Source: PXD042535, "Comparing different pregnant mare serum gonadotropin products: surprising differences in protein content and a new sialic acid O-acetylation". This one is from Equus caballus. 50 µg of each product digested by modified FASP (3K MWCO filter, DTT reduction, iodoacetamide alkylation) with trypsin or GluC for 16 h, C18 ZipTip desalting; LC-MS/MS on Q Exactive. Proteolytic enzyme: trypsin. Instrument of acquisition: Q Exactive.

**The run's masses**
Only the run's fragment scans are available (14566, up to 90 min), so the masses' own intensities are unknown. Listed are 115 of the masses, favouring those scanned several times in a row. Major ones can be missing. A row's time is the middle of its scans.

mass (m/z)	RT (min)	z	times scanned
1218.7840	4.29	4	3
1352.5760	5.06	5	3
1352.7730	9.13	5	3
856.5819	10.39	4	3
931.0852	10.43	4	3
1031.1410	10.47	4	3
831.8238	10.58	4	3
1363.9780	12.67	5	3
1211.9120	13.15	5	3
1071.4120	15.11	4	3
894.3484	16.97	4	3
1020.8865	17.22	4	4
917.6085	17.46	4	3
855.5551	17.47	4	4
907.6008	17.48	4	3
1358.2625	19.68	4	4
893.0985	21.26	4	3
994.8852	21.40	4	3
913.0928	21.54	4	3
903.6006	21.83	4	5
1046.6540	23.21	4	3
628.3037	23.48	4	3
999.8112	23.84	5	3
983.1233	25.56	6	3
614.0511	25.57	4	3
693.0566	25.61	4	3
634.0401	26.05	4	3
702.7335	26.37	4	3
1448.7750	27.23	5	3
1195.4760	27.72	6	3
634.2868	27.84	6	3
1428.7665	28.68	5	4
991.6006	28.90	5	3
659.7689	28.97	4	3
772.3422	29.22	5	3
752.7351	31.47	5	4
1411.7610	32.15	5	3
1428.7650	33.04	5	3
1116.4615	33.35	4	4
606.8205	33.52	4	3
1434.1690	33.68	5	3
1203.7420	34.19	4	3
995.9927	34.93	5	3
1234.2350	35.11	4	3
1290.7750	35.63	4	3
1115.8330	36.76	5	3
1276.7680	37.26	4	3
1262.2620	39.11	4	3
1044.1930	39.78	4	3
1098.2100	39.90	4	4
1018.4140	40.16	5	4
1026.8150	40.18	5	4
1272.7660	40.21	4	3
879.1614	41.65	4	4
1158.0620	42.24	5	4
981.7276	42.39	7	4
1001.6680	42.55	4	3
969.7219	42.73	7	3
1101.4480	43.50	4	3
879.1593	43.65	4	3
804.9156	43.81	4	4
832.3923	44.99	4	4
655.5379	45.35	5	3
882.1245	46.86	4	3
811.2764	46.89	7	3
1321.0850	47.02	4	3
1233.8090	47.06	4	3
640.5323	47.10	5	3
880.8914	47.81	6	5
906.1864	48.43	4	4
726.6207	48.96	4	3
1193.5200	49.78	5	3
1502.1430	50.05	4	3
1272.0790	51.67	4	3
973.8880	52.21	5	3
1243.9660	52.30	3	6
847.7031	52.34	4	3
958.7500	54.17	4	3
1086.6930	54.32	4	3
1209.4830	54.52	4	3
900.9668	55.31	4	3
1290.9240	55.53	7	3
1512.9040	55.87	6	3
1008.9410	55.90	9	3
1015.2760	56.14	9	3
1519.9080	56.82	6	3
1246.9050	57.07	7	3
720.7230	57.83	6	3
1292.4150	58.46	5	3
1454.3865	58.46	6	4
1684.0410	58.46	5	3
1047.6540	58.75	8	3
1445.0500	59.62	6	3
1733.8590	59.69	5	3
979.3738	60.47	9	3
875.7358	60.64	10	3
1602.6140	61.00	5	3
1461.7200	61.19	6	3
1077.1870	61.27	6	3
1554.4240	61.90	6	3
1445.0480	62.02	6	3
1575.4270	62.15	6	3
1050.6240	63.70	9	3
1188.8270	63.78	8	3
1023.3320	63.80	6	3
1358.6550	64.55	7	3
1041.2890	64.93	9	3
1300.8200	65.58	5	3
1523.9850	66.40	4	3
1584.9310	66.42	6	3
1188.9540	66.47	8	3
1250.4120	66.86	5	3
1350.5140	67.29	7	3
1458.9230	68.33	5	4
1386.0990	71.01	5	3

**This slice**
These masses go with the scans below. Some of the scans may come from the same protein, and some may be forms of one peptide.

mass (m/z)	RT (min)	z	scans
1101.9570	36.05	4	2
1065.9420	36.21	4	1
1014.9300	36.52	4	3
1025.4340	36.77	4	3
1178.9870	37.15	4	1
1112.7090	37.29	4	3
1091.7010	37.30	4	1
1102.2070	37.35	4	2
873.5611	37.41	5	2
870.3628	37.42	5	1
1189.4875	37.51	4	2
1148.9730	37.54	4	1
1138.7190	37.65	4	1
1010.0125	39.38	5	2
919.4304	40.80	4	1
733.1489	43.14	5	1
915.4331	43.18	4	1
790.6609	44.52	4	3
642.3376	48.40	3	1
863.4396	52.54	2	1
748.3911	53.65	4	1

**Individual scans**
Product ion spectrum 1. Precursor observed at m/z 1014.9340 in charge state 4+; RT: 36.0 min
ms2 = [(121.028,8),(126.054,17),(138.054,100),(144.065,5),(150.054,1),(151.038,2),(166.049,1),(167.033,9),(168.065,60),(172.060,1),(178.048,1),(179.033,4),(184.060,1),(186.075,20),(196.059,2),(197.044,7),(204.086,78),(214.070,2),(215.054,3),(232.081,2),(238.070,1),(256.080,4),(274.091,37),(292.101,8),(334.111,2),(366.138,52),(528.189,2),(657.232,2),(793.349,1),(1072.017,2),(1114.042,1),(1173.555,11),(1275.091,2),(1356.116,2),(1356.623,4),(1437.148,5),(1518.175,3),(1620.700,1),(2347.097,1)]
Likeliest peptide: unassigned

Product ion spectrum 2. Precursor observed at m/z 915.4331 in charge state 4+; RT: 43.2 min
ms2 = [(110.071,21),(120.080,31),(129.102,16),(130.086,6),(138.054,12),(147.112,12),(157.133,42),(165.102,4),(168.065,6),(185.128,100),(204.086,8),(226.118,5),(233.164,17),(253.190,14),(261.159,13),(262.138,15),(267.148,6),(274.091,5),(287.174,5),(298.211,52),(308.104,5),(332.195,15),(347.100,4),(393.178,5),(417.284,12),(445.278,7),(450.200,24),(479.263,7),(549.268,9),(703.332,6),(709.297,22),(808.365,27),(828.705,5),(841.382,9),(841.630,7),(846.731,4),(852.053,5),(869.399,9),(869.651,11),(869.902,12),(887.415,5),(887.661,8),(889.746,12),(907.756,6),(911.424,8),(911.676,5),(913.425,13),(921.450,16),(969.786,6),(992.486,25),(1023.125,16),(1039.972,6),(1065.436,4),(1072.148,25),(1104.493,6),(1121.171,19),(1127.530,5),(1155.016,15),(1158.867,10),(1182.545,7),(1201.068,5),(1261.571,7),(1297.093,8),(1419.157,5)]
Likeliest peptide: IALFFC(cam)ADKANVTEEQMREFHEAIVC(cam)VGMDK
Conf.: secure, 99%
Marked peaks:
147.112,y1
262.138,y2
393.178,y3
450.200,y4
549.268,y5
709.297,y6
808.365,y7
921.450,y8
992.486,y9
703.332,y12 2+
911.424,y15 2+
1039.972,y17 2+
1104.493,y18 2+
1155.016,y19 2+
1261.571,y21 2+
841.382,y21 3+
1297.093,y22 2+
907.756,y23 3+
969.786,y25 3+
1023.125,y26 3+
1072.148,y27 3+
1121.171,y28 3+
1158.867,y29 3+
869.399,y29 4+
1182.545,y30 3+
185.128,b2
298.211,b3
445.278,b4
1127.530,b19 2+
1201.068,b20 2+
846.731,b21 3+
889.746,b22 3+
913.425,b23 3+
129.102,y1-H2O
130.086,y1-NH3
157.133,a2
417.284,a4
233.164,LF-CO internal
261.159,LF internal
308.104,FC(cam) internal
332.195,ALF internal
347.100,C(cam)AD internal
479.263,ALFF internal
110.071,immonium H
120.080,immonium F
869.651,y29 4+ isotope
869.902,y29 4+ 2nd isotope

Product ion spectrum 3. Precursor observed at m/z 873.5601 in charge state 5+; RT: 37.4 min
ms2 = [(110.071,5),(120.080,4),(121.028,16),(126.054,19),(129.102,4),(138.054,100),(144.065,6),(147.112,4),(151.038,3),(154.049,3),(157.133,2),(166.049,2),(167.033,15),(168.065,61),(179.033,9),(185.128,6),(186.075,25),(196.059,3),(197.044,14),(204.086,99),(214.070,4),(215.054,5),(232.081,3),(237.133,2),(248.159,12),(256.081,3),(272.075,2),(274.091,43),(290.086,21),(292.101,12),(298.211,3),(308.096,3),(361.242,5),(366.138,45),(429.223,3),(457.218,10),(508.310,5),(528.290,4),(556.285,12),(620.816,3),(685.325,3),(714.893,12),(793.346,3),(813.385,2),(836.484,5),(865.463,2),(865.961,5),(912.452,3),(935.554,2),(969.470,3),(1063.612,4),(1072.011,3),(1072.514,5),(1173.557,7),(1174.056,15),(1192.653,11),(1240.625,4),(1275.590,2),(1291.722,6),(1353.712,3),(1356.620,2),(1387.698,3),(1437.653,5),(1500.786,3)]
Likeliest peptide: unknown

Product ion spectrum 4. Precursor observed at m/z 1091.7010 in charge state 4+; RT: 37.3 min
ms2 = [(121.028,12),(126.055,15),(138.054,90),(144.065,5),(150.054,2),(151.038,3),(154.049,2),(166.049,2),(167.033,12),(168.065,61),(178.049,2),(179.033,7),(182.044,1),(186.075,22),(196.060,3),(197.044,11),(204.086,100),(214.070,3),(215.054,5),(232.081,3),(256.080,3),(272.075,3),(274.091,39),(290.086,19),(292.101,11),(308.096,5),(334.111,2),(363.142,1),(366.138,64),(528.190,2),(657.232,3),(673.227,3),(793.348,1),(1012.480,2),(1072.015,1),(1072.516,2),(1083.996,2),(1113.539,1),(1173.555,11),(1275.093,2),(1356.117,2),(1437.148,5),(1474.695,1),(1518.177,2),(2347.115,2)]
Likeliest peptide: unassigned

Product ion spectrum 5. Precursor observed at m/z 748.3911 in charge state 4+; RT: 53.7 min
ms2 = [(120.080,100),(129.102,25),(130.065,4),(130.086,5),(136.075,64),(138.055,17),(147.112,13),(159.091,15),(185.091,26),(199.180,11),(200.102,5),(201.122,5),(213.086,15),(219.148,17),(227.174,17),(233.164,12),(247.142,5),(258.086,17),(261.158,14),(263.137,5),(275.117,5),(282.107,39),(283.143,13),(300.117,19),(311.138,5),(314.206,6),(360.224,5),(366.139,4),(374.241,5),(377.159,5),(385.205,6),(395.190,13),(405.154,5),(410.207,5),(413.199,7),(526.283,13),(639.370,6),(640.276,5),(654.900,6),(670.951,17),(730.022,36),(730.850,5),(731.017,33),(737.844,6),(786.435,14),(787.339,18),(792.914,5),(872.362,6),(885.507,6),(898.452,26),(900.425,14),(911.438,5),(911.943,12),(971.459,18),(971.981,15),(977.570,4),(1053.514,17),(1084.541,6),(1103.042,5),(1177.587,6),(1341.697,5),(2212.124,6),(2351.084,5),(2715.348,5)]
Likeliest peptide: DPSIILFVYFPDDKQKIALFFC(cam)ADK
Conf.: secure, 99%
Marked peaks:
147.112,y1
640.276,y5
787.339,y6
900.425,y7
971.459,y8
1084.541,y9
898.452,y15 2+
971.981,y16 2+
1053.514,y17 2+
1103.042,y18 2+
213.086,b2
300.117,b3
413.199,b4
526.283,b5
639.370,b6
786.435,b7
885.507,b8
129.102,y1-H2O
130.086,y1-NH3
282.107,b3-H2O
395.190,b4-H2O
185.091,a2
385.205,a4
199.180,II-CO internal
201.122,SI internal
219.148,FV-CO internal
227.174,II internal
233.164,LF-CO internal
247.142,FV internal
261.158,LF internal
263.137,VY internal
283.143,YF-CO internal
311.138,YF internal
314.206,SII internal
360.224,LFV internal
374.241,ILF internal
410.207,FVY internal
120.080,immonium F
136.075,immonium Y

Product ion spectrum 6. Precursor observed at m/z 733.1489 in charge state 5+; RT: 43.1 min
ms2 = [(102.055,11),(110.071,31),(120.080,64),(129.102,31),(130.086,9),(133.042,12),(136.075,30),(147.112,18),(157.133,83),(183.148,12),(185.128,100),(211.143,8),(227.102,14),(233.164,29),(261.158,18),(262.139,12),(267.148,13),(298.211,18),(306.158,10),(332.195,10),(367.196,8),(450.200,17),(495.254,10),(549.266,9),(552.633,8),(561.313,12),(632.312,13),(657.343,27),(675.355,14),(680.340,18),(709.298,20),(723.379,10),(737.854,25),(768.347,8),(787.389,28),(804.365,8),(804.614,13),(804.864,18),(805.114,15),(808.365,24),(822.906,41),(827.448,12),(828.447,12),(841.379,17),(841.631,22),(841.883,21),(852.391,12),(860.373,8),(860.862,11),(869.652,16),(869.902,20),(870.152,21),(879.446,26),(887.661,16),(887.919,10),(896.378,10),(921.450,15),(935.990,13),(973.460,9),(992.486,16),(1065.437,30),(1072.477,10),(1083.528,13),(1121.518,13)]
Likeliest peptide: IALFFC(cam)ADKANVTEEQMREFHEAIVC(cam)VGMDK selected as M+3
Conf.: favoured, 80%
Competing matches: IALFFC(cam)ADKAN(deam)VTEEQMREFHEAIVC(cam)VGMDK selected as M+2 - outside chance, 5%
Deamidation and a 13C precursor both add about 1 Da.
Marked peaks (first sequence):
147.112,y1
262.139,y2
450.200,y4
549.266,y5
709.298,y6
808.365,y7
921.450,y8
992.486,y9
1121.518,y10
841.379,y21 3+
185.128,b2
298.211,b3
129.102,y1-H2O
130.086,y1-NH3
157.133,a2
332.195,ALF internal
102.055,immonium E
110.071,immonium H
120.080,immonium F
133.042,immonium C(cam)

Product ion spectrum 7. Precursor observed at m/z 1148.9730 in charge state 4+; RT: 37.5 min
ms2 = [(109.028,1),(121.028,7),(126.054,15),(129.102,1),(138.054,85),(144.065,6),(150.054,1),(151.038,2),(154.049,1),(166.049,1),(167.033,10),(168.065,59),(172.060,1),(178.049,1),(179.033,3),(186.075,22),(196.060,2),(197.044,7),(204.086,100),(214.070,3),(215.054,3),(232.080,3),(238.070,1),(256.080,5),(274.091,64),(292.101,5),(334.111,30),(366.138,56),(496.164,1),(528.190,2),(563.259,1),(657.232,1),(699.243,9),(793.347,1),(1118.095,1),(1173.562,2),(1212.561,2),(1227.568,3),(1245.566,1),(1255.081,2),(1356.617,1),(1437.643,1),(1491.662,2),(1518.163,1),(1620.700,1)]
Likeliest peptide: none found

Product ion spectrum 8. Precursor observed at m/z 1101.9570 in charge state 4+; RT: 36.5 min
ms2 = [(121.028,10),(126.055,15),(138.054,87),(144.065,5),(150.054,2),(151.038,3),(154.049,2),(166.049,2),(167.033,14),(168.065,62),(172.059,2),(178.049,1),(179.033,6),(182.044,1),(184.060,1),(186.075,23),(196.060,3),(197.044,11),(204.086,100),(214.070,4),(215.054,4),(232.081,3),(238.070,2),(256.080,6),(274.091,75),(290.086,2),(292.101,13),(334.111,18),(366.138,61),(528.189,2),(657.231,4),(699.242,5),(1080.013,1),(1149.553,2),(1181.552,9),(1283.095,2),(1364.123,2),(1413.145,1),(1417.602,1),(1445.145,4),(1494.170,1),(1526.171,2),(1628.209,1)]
Likeliest peptide: none found

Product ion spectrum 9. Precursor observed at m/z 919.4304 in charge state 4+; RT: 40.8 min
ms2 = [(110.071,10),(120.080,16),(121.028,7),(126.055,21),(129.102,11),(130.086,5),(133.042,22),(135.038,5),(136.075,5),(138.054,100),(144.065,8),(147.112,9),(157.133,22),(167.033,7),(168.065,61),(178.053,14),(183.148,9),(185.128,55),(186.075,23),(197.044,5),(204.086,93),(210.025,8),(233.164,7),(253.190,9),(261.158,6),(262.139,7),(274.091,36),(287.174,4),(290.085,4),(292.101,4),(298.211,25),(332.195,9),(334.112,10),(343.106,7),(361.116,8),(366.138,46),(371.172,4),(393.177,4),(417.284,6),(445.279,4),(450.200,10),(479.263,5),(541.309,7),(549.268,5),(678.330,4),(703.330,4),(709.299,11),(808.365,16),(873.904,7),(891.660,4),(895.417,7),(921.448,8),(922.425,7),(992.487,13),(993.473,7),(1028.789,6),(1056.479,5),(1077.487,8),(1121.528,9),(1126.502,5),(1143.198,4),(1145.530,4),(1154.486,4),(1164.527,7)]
Against scan 2, the neutral mass is about 15.99 Da heavier. The peaks in common include that scan's y3, y4, y5, y6, y7, y8, y9 and y12 2+. Moved by the same mass, divided by the ion's charge: scan 2's y27 3+ to 1077.487, y28 3+ to 1126.502.
Likeliest peptide: IALFFC(cam)ADKANVTEEQM(ox)REFHEAIVC(cam)VGMDK
Conf.: probable, 90%
Marked peaks:
147.112,y1
262.139,y2
393.177,y3
450.200,y4
549.268,y5
709.299,y6
808.365,y7
921.448,y8
992.487,y9
1121.528,y10
703.330,y12 2+
1077.487,y27 3+
1126.502,y28 3+
185.128,b2
298.211,b3
445.279,b4
129.102,y1-H2O
130.086,y1-NH3
157.133,a2
417.284,a4
332.195,ALF internal
479.263,ALFF internal
110.071,immonium H
120.080,immonium F
133.042,immonium C(cam)

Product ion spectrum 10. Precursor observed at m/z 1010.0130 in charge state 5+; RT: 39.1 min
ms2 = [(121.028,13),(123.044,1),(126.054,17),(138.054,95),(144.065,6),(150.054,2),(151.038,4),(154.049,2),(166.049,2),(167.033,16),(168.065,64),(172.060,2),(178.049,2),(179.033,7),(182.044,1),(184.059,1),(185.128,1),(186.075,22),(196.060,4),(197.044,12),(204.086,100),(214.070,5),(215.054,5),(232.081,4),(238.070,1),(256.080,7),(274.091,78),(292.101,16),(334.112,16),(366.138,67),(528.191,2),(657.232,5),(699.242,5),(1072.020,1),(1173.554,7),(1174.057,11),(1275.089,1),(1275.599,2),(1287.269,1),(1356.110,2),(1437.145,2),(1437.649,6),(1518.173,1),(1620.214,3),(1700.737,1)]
Likeliest peptide: not identified

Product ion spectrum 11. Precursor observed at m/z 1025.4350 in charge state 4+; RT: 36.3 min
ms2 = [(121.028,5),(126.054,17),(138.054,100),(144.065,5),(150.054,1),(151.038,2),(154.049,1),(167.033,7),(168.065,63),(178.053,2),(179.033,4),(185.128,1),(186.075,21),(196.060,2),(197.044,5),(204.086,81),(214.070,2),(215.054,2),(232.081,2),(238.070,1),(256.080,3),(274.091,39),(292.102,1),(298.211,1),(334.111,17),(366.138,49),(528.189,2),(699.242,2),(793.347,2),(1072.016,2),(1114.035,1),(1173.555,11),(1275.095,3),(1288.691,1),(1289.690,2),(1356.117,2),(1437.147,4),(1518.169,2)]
Likeliest peptide: none found

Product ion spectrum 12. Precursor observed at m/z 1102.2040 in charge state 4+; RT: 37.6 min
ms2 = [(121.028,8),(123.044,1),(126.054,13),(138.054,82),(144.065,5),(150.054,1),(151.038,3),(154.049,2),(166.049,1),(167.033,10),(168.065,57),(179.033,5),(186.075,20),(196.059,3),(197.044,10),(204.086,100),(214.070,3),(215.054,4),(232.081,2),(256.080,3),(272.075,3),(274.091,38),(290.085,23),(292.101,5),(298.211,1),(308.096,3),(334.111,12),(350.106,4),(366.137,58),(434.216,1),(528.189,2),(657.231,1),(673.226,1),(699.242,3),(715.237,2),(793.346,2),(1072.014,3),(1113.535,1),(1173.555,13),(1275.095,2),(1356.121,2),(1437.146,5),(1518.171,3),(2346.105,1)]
Likeliest peptide: unidentified

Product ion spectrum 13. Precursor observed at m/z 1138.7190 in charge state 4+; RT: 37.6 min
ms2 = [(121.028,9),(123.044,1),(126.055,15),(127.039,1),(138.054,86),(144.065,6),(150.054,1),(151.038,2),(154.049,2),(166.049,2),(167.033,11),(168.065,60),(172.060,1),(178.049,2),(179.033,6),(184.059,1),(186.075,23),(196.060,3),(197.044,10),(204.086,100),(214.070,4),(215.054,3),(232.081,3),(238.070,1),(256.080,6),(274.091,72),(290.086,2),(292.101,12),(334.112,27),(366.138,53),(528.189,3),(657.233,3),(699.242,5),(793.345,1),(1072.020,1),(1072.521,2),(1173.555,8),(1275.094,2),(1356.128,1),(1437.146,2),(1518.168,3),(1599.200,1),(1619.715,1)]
Likeliest peptide: no confident match

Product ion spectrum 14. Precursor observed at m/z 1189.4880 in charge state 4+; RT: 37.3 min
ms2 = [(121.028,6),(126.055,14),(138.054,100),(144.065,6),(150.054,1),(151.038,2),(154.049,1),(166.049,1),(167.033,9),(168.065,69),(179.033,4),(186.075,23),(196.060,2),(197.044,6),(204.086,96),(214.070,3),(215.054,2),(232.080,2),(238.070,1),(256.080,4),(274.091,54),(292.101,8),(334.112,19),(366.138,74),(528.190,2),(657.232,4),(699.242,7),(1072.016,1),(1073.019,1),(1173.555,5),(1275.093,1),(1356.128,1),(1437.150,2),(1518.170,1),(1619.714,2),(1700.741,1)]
Likeliest peptide: unknown

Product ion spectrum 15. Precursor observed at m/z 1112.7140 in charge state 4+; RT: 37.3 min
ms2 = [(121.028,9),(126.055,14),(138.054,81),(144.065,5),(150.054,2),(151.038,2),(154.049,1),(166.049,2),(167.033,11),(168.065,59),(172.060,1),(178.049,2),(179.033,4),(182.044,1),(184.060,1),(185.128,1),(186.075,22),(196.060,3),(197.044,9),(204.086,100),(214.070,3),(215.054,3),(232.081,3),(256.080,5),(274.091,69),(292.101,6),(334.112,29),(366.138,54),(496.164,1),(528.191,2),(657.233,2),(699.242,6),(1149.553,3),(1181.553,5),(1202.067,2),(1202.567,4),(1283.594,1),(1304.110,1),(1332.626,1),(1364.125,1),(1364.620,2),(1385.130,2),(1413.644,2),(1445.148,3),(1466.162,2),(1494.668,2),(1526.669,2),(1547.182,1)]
Likeliest peptide: not identified

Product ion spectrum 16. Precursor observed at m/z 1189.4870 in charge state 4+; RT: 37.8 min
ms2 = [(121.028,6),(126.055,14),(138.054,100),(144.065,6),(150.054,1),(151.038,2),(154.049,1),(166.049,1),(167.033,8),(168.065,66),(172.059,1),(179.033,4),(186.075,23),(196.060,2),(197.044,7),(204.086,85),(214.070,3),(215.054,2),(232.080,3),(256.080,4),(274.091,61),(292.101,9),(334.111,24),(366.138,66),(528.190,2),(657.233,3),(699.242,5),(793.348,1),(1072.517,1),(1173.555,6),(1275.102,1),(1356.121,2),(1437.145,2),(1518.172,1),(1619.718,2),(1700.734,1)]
Likeliest peptide: no peptide assigned

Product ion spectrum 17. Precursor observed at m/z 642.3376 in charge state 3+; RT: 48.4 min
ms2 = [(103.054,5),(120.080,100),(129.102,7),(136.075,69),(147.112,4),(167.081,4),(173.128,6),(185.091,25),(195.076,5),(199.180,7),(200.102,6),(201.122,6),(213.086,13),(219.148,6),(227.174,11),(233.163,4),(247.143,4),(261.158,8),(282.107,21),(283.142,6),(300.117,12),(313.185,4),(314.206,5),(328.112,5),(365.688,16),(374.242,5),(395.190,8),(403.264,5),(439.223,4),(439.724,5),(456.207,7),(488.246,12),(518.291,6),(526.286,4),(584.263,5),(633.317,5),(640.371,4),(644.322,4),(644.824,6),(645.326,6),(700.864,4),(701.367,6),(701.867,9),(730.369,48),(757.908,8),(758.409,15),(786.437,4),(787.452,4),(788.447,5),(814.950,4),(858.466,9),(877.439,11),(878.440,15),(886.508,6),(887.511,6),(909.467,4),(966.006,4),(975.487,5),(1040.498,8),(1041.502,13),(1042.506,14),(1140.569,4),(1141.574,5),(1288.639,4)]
Against scan 5, the neutral mass is about 1065.54 Da lighter. Recurring here: scan 5's b2, b3, b5, b7 and y1. Shifted by that mass, divided by the ion's charge: scan 5's y15 2+ to 365.688 (y6 2+ here).
Likeliest peptide: DPSIILFVYFPDDKQK
Conf.: secure, 99%
Marked peaks:
147.112,y1
403.264,y3
518.291,y4
633.317,y5
730.369,y6
365.688,y6 2+
877.439,y7
439.223,y7 2+
1040.498,y8
213.086,b2
300.117,b3
526.286,b5
786.437,b7
129.102,y1-H2O
195.076,b2-H2O
282.107,b3-H2O
395.190,b4-H2O
185.091,a2
173.128,SI-CO internal
199.180,II-CO internal
201.122,SI internal
219.148,FV-CO internal
227.174,II internal
233.163,LF-CO internal
247.143,FV internal
261.158,LF internal
314.206,SII internal
328.112,PDD internal
374.242,ILF internal
456.207,PDDK internal
584.263,PDDKQ internal
120.080,immonium F
136.075,immonium Y

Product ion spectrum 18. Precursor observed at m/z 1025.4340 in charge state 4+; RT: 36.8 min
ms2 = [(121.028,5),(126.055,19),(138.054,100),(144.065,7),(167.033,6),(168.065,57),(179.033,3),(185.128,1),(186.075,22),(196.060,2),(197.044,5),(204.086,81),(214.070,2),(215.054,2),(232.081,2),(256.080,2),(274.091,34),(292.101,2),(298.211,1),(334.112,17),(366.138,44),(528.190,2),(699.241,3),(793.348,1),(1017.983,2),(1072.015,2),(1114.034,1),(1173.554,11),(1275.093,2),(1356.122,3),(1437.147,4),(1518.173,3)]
Likeliest peptide: no reliable match

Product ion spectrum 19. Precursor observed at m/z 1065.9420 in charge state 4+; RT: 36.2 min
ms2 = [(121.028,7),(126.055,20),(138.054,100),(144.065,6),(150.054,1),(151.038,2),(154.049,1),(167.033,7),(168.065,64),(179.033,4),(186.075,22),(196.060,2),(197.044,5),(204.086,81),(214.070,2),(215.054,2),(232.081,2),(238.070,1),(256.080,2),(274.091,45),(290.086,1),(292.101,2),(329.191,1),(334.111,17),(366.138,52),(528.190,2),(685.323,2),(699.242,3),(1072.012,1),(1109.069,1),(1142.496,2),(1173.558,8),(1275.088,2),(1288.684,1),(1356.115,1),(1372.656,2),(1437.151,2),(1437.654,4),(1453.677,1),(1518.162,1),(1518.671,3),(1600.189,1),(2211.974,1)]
Likeliest peptide: unassigned

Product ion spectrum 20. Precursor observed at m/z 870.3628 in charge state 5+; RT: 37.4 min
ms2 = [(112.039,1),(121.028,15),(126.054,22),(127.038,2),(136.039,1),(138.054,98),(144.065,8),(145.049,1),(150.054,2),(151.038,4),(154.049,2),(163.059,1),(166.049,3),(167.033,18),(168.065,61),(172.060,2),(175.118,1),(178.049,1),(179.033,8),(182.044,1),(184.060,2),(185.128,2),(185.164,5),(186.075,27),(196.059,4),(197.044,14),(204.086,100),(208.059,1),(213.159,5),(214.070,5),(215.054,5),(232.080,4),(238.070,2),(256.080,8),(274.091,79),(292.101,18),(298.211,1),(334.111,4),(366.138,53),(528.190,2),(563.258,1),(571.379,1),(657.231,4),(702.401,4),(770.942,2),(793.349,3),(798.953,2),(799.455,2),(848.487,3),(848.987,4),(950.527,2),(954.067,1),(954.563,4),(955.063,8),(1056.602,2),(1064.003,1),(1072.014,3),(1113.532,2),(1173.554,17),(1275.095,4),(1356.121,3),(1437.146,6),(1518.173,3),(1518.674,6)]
Likeliest peptide: IALFFC(cam)ADKAN(HexNAc4Hex5NeuAc2)VTEEQMR
Conf.: probable, 90%
Marked peaks:
175.118,y1
563.258,y4
793.349,y6
185.128,b2
298.211,b3
138.054,oxonium HexNAc fragment
144.065,oxonium HexNAc fragment
168.065,oxonium HexNAc-2H2O
186.075,oxonium HexNAc-H2O
204.086,oxonium HexNAc
274.091,oxonium NeuAc-H2O
292.101,oxonium NeuAc
366.138,oxonium HexHexNAc
528.190,oxonium Hex2HexNAc
657.231,oxonium HexHexNAcNeuAc
1072.014,Y0 2+
1173.554,Y1 2+
1275.095,Y2 2+
1356.121,Y3 2+
1437.146,Y4 2+
1518.173,Y5 2+
1518.674,Y5 2+ isotope

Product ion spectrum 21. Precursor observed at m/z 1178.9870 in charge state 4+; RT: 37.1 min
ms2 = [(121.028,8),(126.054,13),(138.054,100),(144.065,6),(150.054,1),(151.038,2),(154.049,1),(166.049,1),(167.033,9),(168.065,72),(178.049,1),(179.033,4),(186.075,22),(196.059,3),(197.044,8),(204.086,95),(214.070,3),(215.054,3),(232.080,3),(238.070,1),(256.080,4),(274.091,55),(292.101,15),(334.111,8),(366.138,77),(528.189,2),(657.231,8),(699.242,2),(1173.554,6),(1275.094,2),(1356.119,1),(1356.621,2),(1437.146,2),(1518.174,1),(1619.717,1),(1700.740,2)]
Likeliest peptide: not identified

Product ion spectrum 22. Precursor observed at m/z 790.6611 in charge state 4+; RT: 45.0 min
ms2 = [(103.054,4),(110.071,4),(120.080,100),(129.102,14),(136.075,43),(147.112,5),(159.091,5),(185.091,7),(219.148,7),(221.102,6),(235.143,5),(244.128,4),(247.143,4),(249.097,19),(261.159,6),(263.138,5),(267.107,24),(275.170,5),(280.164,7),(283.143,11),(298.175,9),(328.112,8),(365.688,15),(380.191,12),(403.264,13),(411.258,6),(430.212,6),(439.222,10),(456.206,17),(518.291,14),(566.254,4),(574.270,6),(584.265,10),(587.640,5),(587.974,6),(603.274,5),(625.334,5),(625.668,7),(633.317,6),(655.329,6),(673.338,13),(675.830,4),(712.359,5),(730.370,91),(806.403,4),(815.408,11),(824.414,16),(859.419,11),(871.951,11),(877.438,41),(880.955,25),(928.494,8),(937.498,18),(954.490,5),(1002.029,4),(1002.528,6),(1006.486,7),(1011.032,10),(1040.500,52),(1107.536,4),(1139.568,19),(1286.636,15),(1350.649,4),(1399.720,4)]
Relative to scan 17, the neutral mass is about 1234.62 Da heavier. The peaks in common include scan 17's y3, y4, y5, y6, y6 2+, y7, y7 2+ and y8.
Likeliest peptide: EHIGHVWFTKDPSIILFVYFPDDKQK
Conf.: secure, 99%
Marked peaks:
147.112,y1
275.170,y2
403.264,y3
518.291,y4
633.317,y5
730.370,y6
365.688,y6 2+
244.128,y6 3+
877.438,y7
439.222,y7 2+
1040.500,y8
1139.568,y9
1286.636,y10
1399.720,y11
267.107,b2
380.191,b3
574.270,b5
673.338,b6
859.419,b7
430.212,b7 2+
1006.486,b8
1107.536,b9
1350.649,b11
675.830,b11 2+
824.414,b14 2+
880.955,b15 2+
587.640,b15 3+
937.498,b16 2+
625.334,b16 3+
1011.032,b17 2+
129.102,y1-H2O
712.359,y6-H2O
954.490,y16-NH3 2+
249.097,b2-H2O
655.329,b6-H2O
815.408,b14-H2O 2+
871.951,b15-H2O 2+
928.494,b16-H2O 2+
1002.029,b17-H2O 2+
185.091,PS internal
219.148,FV-CO internal
235.143,VY-CO internal
247.143,FV internal
261.159,LF internal
263.138,VY internal
280.164,PSI-H2O internal
298.175,PSI internal
328.112,PDD internal
411.258,PSII internal
456.206,PDDK internal
584.265,PDDKQ internal
110.071,immonium H
120.080,immonium F
136.075,immonium Y
159.091,immonium W
587.974,b15 3+ isotope
625.668,b16 3+ isotope
1002.528,b17-H2O 2+ isotope

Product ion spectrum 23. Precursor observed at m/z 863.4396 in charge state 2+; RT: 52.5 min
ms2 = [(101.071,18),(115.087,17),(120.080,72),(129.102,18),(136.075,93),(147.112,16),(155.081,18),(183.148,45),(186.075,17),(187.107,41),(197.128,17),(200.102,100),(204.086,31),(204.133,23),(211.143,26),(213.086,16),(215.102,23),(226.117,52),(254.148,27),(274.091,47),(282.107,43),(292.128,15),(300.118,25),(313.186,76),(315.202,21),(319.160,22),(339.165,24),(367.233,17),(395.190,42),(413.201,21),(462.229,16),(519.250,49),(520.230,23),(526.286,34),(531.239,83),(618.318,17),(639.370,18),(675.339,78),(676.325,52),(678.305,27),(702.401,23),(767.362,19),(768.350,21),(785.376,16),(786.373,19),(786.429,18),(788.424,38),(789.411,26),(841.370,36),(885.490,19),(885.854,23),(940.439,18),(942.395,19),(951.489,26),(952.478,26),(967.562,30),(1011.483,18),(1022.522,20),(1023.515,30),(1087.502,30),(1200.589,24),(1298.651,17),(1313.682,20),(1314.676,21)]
Relative to scan 17, this peptide measures about 199.13 Da lighter. Shared peaks include that scan's b2, b3, b5, b7 and y1. Moved by the same mass: scan 17's y4 to 319.160 (y2 here), y6 to 531.239 (y4 here), y7 to 678.305 (y5 here), y8 to 841.370 (y6 here).
Likeliest peptide: DPSIILFVYFPDD(cam)K
Conf.: uncertain, 60%
Competing matches: DPSIILFVYFPDDK(cam) - outside chance, 10%
Localization is not certain.
Marked peaks (first sequence):
147.112,y1
319.160,y2
531.239,y4
678.305,y5
841.370,y6
940.439,y7
1087.502,y8
1200.589,y9
1313.682,y10
213.086,b2
300.118,b3
413.201,b4
526.286,b5
639.370,b6
786.429,b7
129.102,y1-H2O
282.107,b3-H2O
395.190,b4-H2O
120.080,immonium F
136.075,immonium Y
1314.676,y10 isotope

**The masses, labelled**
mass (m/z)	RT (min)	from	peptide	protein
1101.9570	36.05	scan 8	unknown	-
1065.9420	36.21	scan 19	unknown	-
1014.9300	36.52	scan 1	unknown	-
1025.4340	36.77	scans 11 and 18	unknown	-
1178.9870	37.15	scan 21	unknown	-
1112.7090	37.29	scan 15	unknown	-
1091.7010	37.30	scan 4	unknown	-
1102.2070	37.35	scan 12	unknown	-
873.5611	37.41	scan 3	unknown	-
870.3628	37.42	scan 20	IALFFC(cam)ADKAN(HexNAc4Hex5NeuAc2)VTEEQMR	Lipocalin/cytosolic fatty-acid binding domain-containing protein (A0A9L0RPN5)
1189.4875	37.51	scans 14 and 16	unknown	-
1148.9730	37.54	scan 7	unknown	-
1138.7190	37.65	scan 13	unknown	-
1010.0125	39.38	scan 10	unknown	-
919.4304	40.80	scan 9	IALFFC(cam)ADKANVTEEQM(ox)REFHEAIVC(cam)VGMDK	Lipocalin/cytosolic fatty-acid binding domain-containing protein (A0A9L0RPN5)
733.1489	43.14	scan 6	IALFFC(cam)ADKANVTEEQMREFHEAIVC(cam)VGMDK selected as M+3 (uncertain)	Lipocalin/cytosolic fatty-acid binding domain-containing protein (A0A9L0RPN5)
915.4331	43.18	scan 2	IALFFC(cam)ADKANVTEEQMREFHEAIVC(cam)VGMDK	Lipocalin/cytosolic fatty-acid binding domain-containing protein (A0A9L0RPN5)
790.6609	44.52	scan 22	EHIGHVWFTKDPSIILFVYFPDDKQK	Lipocalin/cytosolic fatty-acid binding domain-containing protein (A0A9L0RPN5)
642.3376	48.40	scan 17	DPSIILFVYFPDDKQK	Lipocalin/cytosolic fatty-acid binding domain-containing protein (A0A9L0RPN5)
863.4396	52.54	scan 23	DPSIILFVYFPDD(cam)K (uncertain)	Lipocalin/cytosolic fatty-acid binding domain-containing protein (A0A9L0RPN5), if the peptide is right
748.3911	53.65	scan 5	DPSIILFVYFPDDKQKIALFFC(cam)ADK	Lipocalin/cytosolic fatty-acid binding domain-containing protein (A0A9L0RPN5)

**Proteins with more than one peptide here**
- Scans 2, 5, 6, 9, 17, 20 and 22: 5 peptides of Lipocalin/cytosolic fatty-acid binding domain-containing protein (LOC100050100, A0A9L0RPN5). These scans cover residues 114-170 of its 201 residues. Scan 23 may belong here too.